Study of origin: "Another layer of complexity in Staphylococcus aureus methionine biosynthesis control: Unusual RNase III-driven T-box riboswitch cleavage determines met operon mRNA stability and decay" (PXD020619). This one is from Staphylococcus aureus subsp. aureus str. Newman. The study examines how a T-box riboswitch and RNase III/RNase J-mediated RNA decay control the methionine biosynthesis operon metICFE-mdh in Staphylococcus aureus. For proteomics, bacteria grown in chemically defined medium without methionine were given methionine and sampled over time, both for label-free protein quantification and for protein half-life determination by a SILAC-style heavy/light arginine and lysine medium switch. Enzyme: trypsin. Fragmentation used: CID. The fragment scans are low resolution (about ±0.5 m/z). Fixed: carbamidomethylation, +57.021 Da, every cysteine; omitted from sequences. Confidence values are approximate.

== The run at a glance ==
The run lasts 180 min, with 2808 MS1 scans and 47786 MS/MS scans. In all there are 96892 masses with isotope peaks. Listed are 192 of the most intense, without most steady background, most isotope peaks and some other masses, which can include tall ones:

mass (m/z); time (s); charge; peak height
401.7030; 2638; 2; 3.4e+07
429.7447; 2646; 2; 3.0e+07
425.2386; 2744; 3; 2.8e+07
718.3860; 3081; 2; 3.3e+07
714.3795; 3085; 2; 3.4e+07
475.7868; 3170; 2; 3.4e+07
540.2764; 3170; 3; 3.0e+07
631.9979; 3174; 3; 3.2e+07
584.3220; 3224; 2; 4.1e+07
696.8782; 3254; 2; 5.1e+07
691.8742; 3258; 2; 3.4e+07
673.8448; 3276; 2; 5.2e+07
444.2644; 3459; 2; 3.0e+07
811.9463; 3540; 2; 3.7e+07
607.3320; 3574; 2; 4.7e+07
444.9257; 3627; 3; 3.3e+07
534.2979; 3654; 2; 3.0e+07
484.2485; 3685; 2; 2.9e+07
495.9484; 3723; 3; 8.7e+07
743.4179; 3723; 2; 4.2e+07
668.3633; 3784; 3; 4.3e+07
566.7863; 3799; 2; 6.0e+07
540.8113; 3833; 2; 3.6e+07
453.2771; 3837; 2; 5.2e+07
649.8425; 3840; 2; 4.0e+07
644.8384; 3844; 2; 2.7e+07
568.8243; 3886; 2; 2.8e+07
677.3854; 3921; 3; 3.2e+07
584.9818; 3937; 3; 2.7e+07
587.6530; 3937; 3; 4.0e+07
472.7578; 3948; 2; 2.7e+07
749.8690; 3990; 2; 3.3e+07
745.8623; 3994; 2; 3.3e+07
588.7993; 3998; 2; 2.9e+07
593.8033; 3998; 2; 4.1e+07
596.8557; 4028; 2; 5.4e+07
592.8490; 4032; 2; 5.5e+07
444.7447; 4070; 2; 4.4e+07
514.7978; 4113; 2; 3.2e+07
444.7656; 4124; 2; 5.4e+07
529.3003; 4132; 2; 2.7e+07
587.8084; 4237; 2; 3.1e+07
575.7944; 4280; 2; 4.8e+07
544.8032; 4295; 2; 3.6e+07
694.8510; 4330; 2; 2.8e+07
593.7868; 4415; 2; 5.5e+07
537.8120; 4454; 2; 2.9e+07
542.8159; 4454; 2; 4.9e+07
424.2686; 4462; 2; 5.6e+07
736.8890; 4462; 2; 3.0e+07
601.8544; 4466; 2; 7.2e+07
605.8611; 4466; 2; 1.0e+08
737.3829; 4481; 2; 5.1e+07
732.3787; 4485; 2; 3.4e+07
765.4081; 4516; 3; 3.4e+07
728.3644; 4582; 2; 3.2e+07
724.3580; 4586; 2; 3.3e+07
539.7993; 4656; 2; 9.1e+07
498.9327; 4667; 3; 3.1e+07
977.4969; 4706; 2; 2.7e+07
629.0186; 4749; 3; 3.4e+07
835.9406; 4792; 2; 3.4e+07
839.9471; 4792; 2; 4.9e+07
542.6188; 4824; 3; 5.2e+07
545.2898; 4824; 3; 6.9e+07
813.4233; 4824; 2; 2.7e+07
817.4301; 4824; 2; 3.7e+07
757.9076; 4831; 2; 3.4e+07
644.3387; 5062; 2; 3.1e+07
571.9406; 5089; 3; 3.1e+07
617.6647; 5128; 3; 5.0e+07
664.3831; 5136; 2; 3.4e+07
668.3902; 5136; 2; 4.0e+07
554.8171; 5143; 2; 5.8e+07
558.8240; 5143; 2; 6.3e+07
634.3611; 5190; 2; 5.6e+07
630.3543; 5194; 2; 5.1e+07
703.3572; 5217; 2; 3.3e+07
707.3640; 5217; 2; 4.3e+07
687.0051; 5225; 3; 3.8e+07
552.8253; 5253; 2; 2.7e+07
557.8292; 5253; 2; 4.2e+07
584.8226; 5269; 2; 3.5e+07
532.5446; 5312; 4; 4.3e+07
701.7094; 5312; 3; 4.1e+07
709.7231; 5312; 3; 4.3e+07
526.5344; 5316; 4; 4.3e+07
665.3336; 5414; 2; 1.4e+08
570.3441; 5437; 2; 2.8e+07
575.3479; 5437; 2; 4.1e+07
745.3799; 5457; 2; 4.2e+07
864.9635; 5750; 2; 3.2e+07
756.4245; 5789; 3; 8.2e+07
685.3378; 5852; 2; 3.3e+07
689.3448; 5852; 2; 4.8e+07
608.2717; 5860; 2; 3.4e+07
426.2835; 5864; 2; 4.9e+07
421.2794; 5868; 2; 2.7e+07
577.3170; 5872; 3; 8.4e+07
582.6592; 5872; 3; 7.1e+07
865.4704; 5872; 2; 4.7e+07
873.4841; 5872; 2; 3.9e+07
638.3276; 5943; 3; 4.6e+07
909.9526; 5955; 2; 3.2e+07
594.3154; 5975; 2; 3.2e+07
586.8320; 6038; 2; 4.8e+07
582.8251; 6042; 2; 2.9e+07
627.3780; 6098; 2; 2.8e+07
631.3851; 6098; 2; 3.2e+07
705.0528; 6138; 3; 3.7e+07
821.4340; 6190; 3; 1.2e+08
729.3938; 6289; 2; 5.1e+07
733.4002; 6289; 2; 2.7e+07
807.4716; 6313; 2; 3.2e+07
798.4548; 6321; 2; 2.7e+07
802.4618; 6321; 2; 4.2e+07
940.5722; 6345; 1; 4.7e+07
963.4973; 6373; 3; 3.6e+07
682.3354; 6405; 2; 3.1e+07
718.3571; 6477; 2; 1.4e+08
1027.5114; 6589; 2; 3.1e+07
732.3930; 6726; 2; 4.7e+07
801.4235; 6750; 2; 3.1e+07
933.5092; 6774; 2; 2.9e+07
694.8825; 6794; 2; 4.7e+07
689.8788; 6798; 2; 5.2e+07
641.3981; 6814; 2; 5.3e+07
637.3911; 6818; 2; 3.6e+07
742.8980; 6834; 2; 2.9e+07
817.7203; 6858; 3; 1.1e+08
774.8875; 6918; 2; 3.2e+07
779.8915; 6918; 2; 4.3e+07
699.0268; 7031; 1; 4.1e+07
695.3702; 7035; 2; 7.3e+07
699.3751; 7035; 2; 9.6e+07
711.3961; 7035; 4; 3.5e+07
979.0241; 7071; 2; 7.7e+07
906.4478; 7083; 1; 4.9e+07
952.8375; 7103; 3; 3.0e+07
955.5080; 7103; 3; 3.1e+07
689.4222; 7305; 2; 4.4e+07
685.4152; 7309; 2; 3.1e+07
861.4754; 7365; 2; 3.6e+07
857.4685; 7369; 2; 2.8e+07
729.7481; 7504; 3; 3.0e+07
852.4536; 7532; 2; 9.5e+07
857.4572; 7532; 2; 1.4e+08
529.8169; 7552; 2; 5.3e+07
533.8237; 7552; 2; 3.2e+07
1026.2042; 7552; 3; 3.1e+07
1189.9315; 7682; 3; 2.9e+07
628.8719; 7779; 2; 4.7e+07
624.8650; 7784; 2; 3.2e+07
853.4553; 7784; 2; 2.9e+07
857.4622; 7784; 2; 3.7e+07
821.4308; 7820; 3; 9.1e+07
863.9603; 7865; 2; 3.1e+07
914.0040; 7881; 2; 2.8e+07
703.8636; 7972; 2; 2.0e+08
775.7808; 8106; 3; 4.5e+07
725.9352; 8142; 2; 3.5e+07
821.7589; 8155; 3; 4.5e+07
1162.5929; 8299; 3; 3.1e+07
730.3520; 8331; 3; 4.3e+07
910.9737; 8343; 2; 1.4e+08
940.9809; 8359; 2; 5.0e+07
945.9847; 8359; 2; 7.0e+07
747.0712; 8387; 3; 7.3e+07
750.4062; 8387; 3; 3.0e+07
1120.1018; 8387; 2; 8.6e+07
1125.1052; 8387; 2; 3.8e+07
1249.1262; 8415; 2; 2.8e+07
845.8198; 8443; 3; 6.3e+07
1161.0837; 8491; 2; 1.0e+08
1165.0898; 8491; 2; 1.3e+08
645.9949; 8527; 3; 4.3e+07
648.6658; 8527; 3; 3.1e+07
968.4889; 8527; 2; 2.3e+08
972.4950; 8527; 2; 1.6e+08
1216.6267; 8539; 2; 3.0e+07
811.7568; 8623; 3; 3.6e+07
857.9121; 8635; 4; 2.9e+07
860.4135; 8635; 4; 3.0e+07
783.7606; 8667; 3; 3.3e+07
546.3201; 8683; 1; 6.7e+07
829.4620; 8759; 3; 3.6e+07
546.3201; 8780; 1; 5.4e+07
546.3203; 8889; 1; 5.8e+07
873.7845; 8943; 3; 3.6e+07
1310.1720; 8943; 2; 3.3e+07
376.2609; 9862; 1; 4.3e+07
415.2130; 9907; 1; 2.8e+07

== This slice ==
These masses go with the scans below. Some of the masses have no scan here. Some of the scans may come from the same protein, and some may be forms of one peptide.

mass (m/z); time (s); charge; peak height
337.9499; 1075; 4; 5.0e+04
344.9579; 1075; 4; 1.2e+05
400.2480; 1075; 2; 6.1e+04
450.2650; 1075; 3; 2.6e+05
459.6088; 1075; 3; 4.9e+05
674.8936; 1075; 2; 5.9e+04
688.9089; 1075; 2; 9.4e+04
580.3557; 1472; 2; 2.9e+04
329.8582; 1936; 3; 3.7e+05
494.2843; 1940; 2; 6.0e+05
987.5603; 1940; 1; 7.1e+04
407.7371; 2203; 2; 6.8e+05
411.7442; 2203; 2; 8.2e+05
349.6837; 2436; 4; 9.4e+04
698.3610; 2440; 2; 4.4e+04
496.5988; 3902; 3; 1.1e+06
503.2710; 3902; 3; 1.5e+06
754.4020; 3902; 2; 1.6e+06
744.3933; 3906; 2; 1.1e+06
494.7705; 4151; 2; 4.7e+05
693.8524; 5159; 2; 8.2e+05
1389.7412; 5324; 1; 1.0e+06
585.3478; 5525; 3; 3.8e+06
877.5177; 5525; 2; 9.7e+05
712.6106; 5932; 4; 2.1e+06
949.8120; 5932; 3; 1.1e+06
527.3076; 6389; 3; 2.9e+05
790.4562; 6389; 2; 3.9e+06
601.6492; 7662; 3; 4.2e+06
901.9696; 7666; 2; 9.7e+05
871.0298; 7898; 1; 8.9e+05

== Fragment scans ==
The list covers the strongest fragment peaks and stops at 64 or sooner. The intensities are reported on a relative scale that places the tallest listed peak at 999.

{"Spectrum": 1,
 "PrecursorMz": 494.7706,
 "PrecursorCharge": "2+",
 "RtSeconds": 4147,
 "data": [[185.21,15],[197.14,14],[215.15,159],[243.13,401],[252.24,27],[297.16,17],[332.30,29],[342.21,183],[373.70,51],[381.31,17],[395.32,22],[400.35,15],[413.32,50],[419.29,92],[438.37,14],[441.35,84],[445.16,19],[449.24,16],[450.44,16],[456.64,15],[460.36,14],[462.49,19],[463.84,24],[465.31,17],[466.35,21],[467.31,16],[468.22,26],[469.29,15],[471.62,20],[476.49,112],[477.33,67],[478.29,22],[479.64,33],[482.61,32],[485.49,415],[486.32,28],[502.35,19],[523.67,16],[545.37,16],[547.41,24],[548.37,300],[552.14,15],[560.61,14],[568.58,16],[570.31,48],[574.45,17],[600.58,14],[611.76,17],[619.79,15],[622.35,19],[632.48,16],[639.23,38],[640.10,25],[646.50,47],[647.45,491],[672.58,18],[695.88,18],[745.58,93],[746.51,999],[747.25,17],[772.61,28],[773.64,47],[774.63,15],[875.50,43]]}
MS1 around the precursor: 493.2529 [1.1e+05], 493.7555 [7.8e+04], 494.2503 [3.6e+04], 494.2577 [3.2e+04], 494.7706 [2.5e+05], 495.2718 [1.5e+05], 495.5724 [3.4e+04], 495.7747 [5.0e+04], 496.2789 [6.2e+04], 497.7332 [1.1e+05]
Rank 1: LEVVESFR(+10) (confidence 99%)
Protein: DNA-directed RNA polymerase subunit beta' (rpoC, P60284)
Peak annotations: y2 = 332.30 | y3 = 419.29 | y4 = 548.37 | y5 = 647.45 | y6 = 746.51 | y6++ = 373.70 | y7 = 875.50 | b2 = 243.13 | b3 = 342.21 | b4 = 441.35 | b5 = 570.31 | a2 = 215.15 | a4 = 413.32 | p-H2O++ = 485.49

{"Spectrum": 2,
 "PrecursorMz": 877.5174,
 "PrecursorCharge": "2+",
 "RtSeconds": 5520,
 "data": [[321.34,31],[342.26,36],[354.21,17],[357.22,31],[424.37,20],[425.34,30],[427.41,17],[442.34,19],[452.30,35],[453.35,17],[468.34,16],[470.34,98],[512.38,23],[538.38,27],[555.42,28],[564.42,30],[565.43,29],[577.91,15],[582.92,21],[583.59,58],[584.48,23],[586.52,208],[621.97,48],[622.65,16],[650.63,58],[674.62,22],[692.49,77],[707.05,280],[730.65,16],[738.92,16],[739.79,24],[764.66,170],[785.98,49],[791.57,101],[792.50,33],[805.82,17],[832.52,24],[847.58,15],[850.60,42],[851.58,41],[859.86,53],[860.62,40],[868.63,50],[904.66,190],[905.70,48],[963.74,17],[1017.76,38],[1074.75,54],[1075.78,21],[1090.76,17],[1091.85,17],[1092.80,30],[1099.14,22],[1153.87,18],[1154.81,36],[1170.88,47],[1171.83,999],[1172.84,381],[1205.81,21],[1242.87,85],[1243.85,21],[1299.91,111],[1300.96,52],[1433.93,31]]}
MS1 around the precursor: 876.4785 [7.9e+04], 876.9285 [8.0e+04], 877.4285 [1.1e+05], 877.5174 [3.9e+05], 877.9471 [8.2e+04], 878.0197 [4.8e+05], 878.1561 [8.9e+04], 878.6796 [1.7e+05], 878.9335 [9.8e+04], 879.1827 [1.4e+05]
Rank 1: LLDLGAPGIIVQNEK(+8)R(+10) (confidence 99%)
Protein: DNA-directed RNA polymerase subunit beta' (rpoC, P60284)
Peak annotations: y2 = 321.34 | y4 = 564.42 | y5 = 692.49 | y6 = 791.57 | y7 = 904.66 | y8 = 1017.76 | y9 = 1074.75 | y10 = 1171.83 | y10++ = 586.52 | y11 = 1242.87 | y11++ = 621.97 | y12 = 1299.91 | y12++ = 650.63 | y13++ = 707.05 | y14++ = 764.66 | b3 = 342.26 | b5 = 512.38 | b6 = 583.59 | b9 = 850.60 | b10 = 963.74 | b14 = 1433.93 | y10-NH3 = 1154.81 | b9-H2O = 832.52 | a6 = 555.42 | p-H2O++ = 868.63 | b6 13C = 584.48 | y6 13C = 792.50 | y7 13C = 905.70 | y9 13C = 1075.78 | y10 13C = 1172.84 | y11 13C = 1243.85 | y12 13C = 1300.96

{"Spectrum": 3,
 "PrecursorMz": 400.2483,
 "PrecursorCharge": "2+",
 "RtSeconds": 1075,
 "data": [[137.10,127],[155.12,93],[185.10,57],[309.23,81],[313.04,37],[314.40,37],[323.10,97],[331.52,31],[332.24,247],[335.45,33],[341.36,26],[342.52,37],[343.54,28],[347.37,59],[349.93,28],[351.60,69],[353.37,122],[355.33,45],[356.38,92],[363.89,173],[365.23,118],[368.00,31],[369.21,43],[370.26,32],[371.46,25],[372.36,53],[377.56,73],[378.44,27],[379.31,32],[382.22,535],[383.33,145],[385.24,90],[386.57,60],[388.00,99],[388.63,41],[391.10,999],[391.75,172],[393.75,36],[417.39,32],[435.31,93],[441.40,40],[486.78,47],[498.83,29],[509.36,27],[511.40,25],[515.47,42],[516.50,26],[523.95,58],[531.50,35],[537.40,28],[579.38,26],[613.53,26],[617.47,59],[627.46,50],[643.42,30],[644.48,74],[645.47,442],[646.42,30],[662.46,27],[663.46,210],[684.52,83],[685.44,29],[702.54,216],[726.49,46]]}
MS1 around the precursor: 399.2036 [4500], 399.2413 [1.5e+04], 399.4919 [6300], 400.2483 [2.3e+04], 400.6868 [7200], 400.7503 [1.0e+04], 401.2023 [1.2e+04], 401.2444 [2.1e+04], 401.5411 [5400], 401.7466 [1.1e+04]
Rank 1: PGNR(+10)PLK(+8) (confidence 98%)
Protein: DNA-directed RNA polymerase subunit beta' (rpoC, P60284)
Peak annotations: y3 = 365.23 | y4 = 531.50 | y5 = 645.47 | y6 = 702.54 | b4 = 435.31 | b2-H2O or y1-H2O = 137.10 | b2 or y1 = 155.12 | p-H2O++ = 391.10 | y5 13C = 646.42

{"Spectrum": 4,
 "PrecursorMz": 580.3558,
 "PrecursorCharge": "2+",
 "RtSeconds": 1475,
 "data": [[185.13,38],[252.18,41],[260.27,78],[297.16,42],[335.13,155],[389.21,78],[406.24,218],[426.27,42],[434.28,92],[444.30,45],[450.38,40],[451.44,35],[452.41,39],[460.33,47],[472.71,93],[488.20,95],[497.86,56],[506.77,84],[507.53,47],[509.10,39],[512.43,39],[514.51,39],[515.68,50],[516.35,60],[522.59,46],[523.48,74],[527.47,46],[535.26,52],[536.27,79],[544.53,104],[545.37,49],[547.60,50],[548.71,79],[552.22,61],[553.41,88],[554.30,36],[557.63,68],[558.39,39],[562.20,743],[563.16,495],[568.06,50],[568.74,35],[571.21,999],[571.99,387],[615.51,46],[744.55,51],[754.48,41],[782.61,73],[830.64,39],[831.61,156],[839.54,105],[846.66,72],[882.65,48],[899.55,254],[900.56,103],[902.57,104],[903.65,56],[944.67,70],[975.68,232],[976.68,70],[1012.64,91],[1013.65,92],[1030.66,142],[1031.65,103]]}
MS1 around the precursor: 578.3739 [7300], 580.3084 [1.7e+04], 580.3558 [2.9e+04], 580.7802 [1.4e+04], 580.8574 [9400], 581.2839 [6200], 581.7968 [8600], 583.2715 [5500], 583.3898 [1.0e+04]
Rank 1: FR(+10)QNLLGK(+8)R(+10) (confidence 55%)
Protein: DNA-directed RNA polymerase subunit beta' (rpoC, P60284), if the peptide is right
Peak annotations: y1 = 185.13 | y7 = 846.66 | y8 = 1012.64 | y8++ = 506.77 | b6 = 782.61 | b7 = 839.54 | b8 = 975.68 | b2-NH3 = 297.16 | a6 = 754.48 | p-H2O++ = 571.21 | b8 13C = 976.68

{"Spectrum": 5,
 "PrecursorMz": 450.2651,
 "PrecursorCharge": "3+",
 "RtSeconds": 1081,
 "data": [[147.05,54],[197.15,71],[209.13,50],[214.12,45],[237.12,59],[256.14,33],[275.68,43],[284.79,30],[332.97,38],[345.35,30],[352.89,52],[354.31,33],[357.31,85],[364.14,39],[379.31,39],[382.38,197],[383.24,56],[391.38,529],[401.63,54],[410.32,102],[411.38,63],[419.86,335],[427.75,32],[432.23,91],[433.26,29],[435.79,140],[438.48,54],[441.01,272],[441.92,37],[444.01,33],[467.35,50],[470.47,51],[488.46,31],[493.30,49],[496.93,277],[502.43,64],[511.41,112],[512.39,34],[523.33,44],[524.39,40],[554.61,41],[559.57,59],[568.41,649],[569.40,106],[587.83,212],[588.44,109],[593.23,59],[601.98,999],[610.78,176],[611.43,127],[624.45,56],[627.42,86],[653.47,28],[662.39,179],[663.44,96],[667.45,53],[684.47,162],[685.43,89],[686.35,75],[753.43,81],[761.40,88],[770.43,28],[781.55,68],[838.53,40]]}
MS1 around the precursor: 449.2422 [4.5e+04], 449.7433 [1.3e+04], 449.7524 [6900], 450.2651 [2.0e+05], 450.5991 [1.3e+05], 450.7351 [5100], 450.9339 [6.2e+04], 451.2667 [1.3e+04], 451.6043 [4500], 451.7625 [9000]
Rank 1: GRPVTGPGNRPLK (confidence 99%)
Protein: DNA-directed RNA polymerase subunit beta' (rpoC, P60284)
Peak annotations: y3 = 357.31 | y5 = 627.42 | y6 = 684.47 | y7 = 781.55 | y7++ = 391.38 | y8 = 838.53 | y8++ = 419.86 | y9++ = 470.47 | b2 = 214.12 | b4 = 410.32 | b5 = 511.41 | b6++ = 284.79 | b10++ = 496.93 | b12++ = 601.98 | b2-NH3 = 197.15 | b5-H2O = 493.30 | b6 or y11++ = 568.41 | b5 13C = 512.39 | y6 13C = 685.43

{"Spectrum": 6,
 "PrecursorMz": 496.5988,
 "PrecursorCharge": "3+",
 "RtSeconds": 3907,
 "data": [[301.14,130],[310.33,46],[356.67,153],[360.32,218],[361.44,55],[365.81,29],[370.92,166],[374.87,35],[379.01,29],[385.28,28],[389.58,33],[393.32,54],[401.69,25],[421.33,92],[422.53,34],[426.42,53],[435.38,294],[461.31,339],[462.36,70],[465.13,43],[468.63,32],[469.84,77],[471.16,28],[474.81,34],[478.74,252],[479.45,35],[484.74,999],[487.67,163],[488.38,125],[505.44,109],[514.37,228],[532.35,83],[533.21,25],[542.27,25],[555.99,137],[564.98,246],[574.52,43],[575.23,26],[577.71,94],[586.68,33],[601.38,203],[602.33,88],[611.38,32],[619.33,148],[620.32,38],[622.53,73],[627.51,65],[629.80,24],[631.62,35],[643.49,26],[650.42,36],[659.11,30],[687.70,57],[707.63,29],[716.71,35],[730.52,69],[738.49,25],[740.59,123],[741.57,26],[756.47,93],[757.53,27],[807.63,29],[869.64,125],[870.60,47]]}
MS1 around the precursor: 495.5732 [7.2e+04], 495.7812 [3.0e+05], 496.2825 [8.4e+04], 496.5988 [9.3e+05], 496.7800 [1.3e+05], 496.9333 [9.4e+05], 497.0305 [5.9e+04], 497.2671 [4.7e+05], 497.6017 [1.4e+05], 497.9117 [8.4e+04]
Rank 1: LLRDELESATGQR (confidence 99%)
Protein: DNA-directed RNA polymerase subunit beta' (rpoC, P60284)
Peak annotations: y3 = 360.32 | y4 = 461.31 | y5 = 532.35 | y6 = 619.33 | y6++ = 310.33 | y7++ = 374.87 | b5 = 627.51 | b6 = 740.59 | b6++ = 370.92 | b7 = 869.64 | b7++ = 435.38 | b8++ = 478.74 | b10++ = 564.98 | b9-H2O++ = 505.44 | b10-H2O++ = 555.99 | b9++ or y5-H2O = 514.37 | y3 13C = 361.44 | y4 13C = 462.36 | y5 13C = 533.21 | y6 13C = 620.32 | b6 13C = 741.57 | b7 13C = 870.60

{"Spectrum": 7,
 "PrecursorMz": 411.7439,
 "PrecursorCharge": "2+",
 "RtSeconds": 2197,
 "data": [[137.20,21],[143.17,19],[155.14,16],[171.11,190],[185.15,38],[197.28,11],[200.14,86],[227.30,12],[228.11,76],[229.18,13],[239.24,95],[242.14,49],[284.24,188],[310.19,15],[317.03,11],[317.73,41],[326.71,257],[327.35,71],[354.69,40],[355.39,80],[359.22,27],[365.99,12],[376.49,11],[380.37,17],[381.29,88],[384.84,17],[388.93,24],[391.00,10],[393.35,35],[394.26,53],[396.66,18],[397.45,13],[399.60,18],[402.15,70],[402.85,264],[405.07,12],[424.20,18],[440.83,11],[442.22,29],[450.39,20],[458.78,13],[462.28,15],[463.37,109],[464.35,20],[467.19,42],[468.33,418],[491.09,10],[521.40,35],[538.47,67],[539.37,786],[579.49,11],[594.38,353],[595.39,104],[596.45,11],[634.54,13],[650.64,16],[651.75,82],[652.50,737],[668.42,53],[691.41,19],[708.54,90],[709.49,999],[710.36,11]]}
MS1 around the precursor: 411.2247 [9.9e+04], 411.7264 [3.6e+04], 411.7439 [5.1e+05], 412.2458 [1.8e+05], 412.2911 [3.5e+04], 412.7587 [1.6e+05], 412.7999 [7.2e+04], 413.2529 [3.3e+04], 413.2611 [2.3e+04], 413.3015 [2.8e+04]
Rank 1: IGLASPEK(+8) (confidence 99%)
Protein: DNA-directed RNA polymerase subunit beta' (rpoC, P60284)
Peak annotations: y3 = 381.29 | y4 = 468.33 | y5 = 539.37 | y6 = 652.50 | y6++ = 326.71 | y7 = 709.49 | b2 = 171.11 | b5 = 442.22 | b7 = 668.42 | y1-H2O = 137.20 | y6-H2O++ = 317.73 | y2 or b3 = 284.24 | b4 or y7++ = 355.39 | p-H2O++ = 402.85 | y7 13C = 710.36

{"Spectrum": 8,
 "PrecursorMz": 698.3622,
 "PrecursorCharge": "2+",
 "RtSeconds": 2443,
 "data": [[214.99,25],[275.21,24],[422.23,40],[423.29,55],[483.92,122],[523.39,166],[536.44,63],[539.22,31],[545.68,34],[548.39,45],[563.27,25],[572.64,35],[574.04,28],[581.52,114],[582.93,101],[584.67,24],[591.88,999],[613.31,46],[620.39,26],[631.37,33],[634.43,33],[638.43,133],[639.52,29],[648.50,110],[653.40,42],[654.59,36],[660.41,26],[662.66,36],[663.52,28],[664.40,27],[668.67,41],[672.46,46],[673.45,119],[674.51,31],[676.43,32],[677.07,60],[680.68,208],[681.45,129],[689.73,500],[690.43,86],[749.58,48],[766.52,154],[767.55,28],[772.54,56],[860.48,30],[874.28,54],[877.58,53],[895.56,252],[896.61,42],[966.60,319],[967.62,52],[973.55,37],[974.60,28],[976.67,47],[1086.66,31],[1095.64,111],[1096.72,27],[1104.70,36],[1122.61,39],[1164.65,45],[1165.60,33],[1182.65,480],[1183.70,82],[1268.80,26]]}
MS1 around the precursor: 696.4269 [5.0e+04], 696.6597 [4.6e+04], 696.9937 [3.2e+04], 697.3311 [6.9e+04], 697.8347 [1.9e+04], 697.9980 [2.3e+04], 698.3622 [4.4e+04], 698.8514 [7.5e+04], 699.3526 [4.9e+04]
Rank 1: AYANGFVHLHTR(+10) (confidence 99%)
Protein: DNA-directed RNA polymerase subunit beta' (rpoC, P60284)
Peak annotations: y3 = 423.29 | y4 = 536.44 | y5 = 673.45 | y6 = 772.54 | y8 = 976.67 | y10++ = 581.52 | b8 = 860.48 | b9 = 973.55 | p-H2O++ = 689.73 | y5 13C = 674.51 | b9 13C = 974.60

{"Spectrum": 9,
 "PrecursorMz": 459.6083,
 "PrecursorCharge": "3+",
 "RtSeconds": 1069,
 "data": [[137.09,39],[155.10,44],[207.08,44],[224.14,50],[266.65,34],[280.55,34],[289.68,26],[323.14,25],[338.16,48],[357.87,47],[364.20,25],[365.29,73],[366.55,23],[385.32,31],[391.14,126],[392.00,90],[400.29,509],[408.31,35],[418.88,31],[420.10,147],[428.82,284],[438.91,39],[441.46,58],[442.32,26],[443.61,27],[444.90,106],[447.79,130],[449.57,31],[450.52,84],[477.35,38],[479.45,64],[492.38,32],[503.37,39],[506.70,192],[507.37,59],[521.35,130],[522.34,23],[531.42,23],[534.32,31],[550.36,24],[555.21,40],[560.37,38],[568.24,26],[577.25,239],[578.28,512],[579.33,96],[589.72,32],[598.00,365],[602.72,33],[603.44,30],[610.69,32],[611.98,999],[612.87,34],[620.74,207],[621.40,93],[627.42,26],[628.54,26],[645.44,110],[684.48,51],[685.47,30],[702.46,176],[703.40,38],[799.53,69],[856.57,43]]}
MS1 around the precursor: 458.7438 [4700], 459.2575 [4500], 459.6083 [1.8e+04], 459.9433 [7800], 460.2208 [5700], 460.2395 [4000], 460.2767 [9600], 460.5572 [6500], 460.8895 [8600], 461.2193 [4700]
Compared with scan 3, the neutral mass is about 577.32 Da heavier. The peaks in common include scan 3's y3, y4, y5 and y6.
Rank 1: GR(+10)PVTGPGNR(+10)PLK(+8) (confidence 99%)
Protein: DNA-directed RNA polymerase subunit beta' (rpoC, P60284)
Peak annotations: y1 = 155.10 | y3 = 365.29 | y4 = 531.42 | y5 = 645.44 | y6 = 702.46 | y7 = 799.53 | y7++ = 400.29 | y8 = 856.57 | y8++ = 428.82 | y9++ = 479.45 | y11++ = 577.25 | b2 = 224.14 | b5 = 521.35 | b6 = 578.28 | b6++ = 289.68 | b10++ = 506.70 | b12++ = 611.98 | y5-H2O = 627.42 | b6-H2O = 560.37 | b5 13C = 522.34 | b6 13C = 579.33 | y6 13C = 703.40

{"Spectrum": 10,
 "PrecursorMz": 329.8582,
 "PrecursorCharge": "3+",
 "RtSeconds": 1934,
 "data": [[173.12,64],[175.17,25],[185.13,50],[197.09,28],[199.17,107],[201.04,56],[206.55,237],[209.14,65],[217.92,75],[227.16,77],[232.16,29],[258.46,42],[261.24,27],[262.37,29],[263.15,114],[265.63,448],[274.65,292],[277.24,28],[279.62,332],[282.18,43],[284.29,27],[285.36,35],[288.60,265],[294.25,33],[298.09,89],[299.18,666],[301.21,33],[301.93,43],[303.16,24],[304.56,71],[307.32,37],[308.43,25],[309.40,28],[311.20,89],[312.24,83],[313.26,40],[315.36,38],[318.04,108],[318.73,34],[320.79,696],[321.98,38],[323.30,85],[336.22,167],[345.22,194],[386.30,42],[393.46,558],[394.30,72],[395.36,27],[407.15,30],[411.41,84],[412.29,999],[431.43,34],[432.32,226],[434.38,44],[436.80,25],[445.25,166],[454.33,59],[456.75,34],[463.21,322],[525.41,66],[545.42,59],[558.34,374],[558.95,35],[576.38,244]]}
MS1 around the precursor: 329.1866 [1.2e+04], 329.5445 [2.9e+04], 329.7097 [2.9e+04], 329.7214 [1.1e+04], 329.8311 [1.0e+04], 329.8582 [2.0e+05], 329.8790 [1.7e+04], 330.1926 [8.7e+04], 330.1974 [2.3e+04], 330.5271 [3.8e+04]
Rank 1: EHPVLLNR(+10) (confidence 99%)
Protein: DNA-directed RNA polymerase subunit beta' (rpoC, P60284)
Peak annotations: y1 = 185.13 | y2 = 299.18 | y3 = 412.29 | y4 = 525.41 | y4++ = 263.15 | b4 = 463.21 | b5 = 576.38 | b5++ = 288.60 | b6++ = 345.22 | b4-H2O = 445.25 | b7-H2O++ = 393.46 | a3 or b6-H2O++ = 336.22

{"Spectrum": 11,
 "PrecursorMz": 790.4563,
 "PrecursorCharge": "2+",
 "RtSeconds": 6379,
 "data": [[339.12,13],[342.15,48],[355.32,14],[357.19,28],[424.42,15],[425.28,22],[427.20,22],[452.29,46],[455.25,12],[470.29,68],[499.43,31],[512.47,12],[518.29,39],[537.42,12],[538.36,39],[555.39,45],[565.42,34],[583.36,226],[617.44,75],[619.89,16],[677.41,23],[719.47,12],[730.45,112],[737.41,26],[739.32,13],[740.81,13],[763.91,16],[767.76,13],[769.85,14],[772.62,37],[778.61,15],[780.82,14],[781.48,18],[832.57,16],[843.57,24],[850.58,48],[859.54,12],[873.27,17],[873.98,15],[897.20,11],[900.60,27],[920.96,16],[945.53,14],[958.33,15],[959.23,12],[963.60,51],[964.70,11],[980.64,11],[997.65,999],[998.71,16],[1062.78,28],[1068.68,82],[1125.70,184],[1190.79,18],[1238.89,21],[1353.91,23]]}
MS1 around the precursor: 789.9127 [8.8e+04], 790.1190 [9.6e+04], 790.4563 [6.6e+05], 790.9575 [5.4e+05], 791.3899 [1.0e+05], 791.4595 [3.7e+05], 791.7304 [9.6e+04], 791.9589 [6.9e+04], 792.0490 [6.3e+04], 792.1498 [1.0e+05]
Relative to scan 2, the neutral mass is about 174.12 Da lighter. Recurring here: scan 2's b3, b6, b9 and b10. Shifted by that mass: that scan's y5 to 518.29 (y4 here), y6 to 617.44 (y5 here), y7 to 730.45 (y6 here), y8 to 843.57 (y7 here), y9 to 900.60 (y8 here).
Rank 1: LLDLGAPGIIVQNEK (confidence 99%)
Protein: DNA-directed RNA polymerase subunit beta' (rpoC, P60284)
Peak annotations: y4 = 518.29 | y5 = 617.44 | y6 = 730.45 | y7 = 843.57 | y8 = 900.60 | y9 = 997.65 | y9++ = 499.43 | y10 = 1068.68 | y11 = 1125.70 | y12 = 1238.89 | y13 = 1353.91 | y13++ = 677.41 | b3 = 342.15 | b6 = 583.36 | b8 = 737.41 | b9 = 850.58 | b10 = 963.60 | b11 = 1062.78 | b12 = 1190.79 | b6-H2O = 565.42 | a6 = 555.39 | b10 13C = 964.70 | y9 13C = 998.71

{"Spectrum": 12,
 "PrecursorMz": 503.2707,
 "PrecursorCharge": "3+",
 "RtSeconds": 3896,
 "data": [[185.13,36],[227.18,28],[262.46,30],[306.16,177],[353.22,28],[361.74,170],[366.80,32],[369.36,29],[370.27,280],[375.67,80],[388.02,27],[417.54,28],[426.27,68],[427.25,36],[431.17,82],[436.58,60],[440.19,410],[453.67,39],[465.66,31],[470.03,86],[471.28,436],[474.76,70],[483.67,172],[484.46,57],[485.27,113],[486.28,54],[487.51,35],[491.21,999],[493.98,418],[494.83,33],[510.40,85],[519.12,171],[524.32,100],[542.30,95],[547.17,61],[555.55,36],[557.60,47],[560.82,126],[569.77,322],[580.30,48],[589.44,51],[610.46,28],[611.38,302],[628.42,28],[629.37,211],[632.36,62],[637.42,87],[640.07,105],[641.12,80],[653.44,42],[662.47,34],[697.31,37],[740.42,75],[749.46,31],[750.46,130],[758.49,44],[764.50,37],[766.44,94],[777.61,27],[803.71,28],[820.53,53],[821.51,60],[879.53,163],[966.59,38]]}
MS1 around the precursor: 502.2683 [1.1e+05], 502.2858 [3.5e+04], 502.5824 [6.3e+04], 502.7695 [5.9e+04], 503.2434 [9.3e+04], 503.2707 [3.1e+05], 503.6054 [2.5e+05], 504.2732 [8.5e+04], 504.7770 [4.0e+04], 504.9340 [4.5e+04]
Rank 1: LLR(+10)DELESATGQR(+10) (confidence 99%)
Protein: DNA-directed RNA polymerase subunit beta' (rpoC, P60284)
Peak annotations: y1 = 185.13 | y3 = 370.27 | y4 = 471.28 | y5 = 542.30 | y6 = 629.37 | y7 = 758.49 | b2 = 227.18 | b5 = 637.42 | b6 = 750.46 | b7 = 879.53 | b7++ = 440.19 | b8 = 966.59 | b8++ = 483.67 | b9++ = 519.12 | b10++ = 569.77 | b12++ = 662.47 | y3-NH3 = 353.22 | y5-H2O = 524.32 | y6-H2O++ = 306.16 | y7-H2O = 740.42 | b9-H2O++ = 510.40 | b10-H2O++ = 560.82

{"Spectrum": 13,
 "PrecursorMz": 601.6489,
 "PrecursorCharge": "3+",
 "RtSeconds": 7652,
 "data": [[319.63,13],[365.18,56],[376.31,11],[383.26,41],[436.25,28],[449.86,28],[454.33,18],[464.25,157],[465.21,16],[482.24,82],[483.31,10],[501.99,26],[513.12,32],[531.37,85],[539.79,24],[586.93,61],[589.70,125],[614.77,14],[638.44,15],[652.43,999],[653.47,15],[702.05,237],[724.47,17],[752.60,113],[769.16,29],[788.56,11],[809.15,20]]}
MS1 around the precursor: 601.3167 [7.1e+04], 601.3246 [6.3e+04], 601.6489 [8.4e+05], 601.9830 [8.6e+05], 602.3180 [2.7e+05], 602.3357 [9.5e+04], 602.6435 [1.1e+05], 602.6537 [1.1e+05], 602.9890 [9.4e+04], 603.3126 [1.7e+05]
Rank 1: EGLTVLEYFISTHGAR(+10) (confidence 99%)
Protein: DNA-directed RNA polymerase subunit beta' (rpoC, P60284)
Peak annotations: y8++ = 449.86 | y9++ = 531.37 | y11++ = 652.43 | y12++ = 702.05 | y13++ = 752.60 | y13+++ = 501.99 | y14++ = 809.15 | y14+++ = 539.79 | y10-H2O++ = 586.93 | b4-H2O = 383.26 | b5-H2O = 482.24 | b5-H2O 13C = 483.31

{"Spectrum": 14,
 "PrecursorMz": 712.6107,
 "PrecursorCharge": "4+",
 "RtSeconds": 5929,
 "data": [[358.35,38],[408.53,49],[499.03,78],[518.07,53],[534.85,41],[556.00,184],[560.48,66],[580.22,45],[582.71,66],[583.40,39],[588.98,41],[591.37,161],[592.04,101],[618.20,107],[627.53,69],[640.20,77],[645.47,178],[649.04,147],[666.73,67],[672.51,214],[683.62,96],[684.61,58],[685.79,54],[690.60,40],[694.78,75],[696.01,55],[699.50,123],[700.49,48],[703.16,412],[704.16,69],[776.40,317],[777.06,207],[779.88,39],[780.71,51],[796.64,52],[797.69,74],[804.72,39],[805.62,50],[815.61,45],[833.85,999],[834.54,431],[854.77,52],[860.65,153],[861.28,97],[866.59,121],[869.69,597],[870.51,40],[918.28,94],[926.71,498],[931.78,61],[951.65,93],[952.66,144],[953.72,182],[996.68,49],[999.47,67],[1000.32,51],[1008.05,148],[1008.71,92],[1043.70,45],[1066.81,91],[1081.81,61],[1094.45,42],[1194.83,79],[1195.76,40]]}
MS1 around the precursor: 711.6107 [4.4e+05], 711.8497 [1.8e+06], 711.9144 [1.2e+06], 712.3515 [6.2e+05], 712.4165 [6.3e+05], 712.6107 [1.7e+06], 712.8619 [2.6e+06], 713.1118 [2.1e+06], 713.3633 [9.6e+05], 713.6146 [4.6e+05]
Rank 1: LHPLVTTAYNADFDGDQMAVHVPLSK(+8) (confidence 90%)
Protein: DNA-directed RNA polymerase subunit beta' (rpoC, P60284)
Peak annotations: y12++ = 645.47 | y13++ = 703.16 | y14++ = 776.40 | y15++ = 833.85 | y17++ = 926.71 | y17+++ = 618.20 | y18++ = 1008.05 | y18+++ = 672.51 | y19++ = 1043.70 | b5 = 560.48 | b9 = 996.68 | b10++ = 556.00 | b11++ = 591.37 | b12++ = 649.04 | b14++ = 779.88 | y16-H2O++ or y24-H2O+++ = 860.65 | y16++ or b24+++ = 869.69

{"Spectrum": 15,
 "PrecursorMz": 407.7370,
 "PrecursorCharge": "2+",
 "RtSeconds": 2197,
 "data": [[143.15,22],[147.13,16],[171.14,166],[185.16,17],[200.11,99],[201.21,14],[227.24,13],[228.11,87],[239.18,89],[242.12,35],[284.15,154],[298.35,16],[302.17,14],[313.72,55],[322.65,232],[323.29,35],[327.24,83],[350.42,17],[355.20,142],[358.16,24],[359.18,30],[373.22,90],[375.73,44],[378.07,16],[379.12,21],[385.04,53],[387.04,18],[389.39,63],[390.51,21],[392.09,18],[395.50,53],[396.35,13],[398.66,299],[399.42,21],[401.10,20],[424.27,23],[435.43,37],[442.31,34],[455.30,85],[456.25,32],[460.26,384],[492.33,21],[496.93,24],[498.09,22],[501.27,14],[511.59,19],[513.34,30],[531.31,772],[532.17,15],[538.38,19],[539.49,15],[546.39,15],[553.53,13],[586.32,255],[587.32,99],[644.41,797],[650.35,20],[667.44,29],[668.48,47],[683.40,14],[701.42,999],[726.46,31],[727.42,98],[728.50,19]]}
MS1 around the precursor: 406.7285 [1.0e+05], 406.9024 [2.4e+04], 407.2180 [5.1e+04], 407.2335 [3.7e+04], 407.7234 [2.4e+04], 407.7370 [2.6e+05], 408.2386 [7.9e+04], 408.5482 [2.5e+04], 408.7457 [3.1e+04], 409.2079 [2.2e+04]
Compared with scan 7, the neutral mass is about 8.01 Da lighter. The peaks in common include scan 7's b2 and b7. Moved by the same mass, divided by the ion's charge: that scan's y3 to 373.22, y4 to 460.26, y5 to 531.31, y6 to 644.41, y6++ to 322.65.
Rank 1: IGLASPEK (confidence 99%)
Protein: DNA-directed RNA polymerase subunit beta' (rpoC, P60284)
Peak annotations: y3 = 373.22 | y4 = 460.26 | y5 = 531.31 | y6 = 644.41 | y6++ = 322.65 | y7 = 701.42 | b2 = 171.14 | b3 = 284.15 | b7 = 668.48 | y5-H2O = 513.34 | b5-H2O = 424.27 | a2 = 143.15 | a4 = 327.24 | b4 or y3-H2O = 355.20 | p-H2O++ = 398.66 | y5 13C = 532.17

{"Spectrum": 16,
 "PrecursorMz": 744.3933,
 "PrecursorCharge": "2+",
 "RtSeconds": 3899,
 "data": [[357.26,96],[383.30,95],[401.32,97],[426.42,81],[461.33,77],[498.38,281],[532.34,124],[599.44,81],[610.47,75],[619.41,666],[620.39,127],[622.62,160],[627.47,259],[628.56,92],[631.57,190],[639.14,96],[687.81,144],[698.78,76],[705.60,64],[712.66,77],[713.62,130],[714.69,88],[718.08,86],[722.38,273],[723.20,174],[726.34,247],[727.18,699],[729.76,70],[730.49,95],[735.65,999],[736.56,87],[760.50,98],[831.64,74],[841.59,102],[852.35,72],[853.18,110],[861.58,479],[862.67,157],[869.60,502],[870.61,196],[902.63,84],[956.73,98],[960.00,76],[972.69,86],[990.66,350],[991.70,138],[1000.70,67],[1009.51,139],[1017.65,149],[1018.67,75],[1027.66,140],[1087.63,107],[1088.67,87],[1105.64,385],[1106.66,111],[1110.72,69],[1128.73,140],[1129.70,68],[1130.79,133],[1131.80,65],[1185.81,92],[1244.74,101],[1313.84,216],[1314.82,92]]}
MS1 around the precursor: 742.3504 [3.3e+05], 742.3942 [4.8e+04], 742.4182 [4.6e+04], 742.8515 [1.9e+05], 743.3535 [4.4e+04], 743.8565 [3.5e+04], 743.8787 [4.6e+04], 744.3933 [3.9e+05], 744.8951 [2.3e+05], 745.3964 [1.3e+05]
The same neutral mass as scan 6, in a different charge state and at about the same time. The peaks in common include scan 6's b5, b7, y4, y5 and y6.
Rank 1: LLRDELESATGQR (confidence 99%)
Protein: DNA-directed RNA polymerase subunit beta' (rpoC, P60284)
Peak annotations: y4 = 461.33 | y5 = 532.34 | y6 = 619.41 | y8 = 861.58 | y9 = 990.66 | y10 = 1105.64 | y11++ = 631.57 | b3 = 383.30 | b4 = 498.38 | b5 = 627.47 | b7 = 869.60 | b8 = 956.73 | b9 = 1027.66 | b10 = 1128.73 | b11 = 1185.81 | b12 = 1313.84 | y7-H2O = 730.49 | y10-H2O = 1087.63 | y11-NH3 = 1244.74 | b5-NH3 = 610.47 | b10-H2O = 1110.72 | a5 = 599.44 | a6 = 712.66 | a7 = 841.59 | p-H2O++ = 735.65 | y6 13C = 620.39 | b5 13C = 628.56 | y8 13C = 862.67 | b7 13C = 870.61 | y9 13C = 991.70 | y10-H2O 13C = 1088.67 | y10 13C = 1106.66 | b10 13C = 1129.70 | b12 13C = 1314.82

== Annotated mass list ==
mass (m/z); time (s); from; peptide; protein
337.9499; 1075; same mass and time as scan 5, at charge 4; GRPVTGPGNRPLK; rpoC
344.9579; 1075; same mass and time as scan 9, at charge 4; GR(+10)PVTGPGNR(+10)PLK(+8); rpoC
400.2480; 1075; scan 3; PGNR(+10)PLK(+8); rpoC
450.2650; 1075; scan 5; GRPVTGPGNRPLK; rpoC
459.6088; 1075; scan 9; GR(+10)PVTGPGNR(+10)PLK(+8); rpoC
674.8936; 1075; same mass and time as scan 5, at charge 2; GRPVTGPGNRPLK; rpoC
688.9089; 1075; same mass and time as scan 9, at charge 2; GR(+10)PVTGPGNR(+10)PLK(+8); rpoC
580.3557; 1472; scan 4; FR(+10)QNLLGK(+8)R(+10) (uncertain); rpoC, if the peptide is right
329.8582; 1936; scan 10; EHPVLLNR(+10); rpoC
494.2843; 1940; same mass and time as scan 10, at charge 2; EHPVLLNR(+10); rpoC
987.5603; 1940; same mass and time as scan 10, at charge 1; EHPVLLNR(+10); rpoC
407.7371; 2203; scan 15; IGLASPEK; rpoC
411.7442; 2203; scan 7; IGLASPEK(+8); rpoC
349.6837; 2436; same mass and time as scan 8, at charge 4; AYANGFVHLHTR(+10); rpoC
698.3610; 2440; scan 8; AYANGFVHLHTR(+10); rpoC
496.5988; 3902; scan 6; LLRDELESATGQR; rpoC
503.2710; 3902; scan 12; LLR(+10)DELESATGQR(+10); rpoC
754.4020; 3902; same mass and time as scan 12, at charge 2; LLR(+10)DELESATGQR(+10); rpoC
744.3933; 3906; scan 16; LLRDELESATGQR; rpoC
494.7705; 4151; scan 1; LEVVESFR(+10); rpoC
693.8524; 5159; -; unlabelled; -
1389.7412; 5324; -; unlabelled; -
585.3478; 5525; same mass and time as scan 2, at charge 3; LLDLGAPGIIVQNEK(+8)R(+10); rpoC
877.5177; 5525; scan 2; LLDLGAPGIIVQNEK(+8)R(+10); rpoC
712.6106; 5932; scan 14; LHPLVTTAYNADFDGDQMAVHVPLSK(+8); rpoC
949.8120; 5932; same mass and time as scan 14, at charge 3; LHPLVTTAYNADFDGDQMAVHVPLSK(+8); rpoC
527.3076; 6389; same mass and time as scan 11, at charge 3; LLDLGAPGIIVQNEK; rpoC
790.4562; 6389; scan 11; LLDLGAPGIIVQNEK; rpoC
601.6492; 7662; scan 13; EGLTVLEYFISTHGAR(+10); rpoC
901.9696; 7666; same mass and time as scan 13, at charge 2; EGLTVLEYFISTHGAR(+10); rpoC
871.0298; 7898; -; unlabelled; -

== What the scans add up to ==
- Scans 1, 2, 3, 5, 6, 7, 8, 9, 10, 11, 12, 13, 14, 15 and 16: 11 peptides of DNA-directed RNA polymerase subunit beta' (rpoC, P60284). These scans cover residues 12-19, 190-202, 210-217, 271-286, 302-314, 407-414, 438-463, 525-536 and 773-788 of its 1207 residues. Scan 4 may belong here too.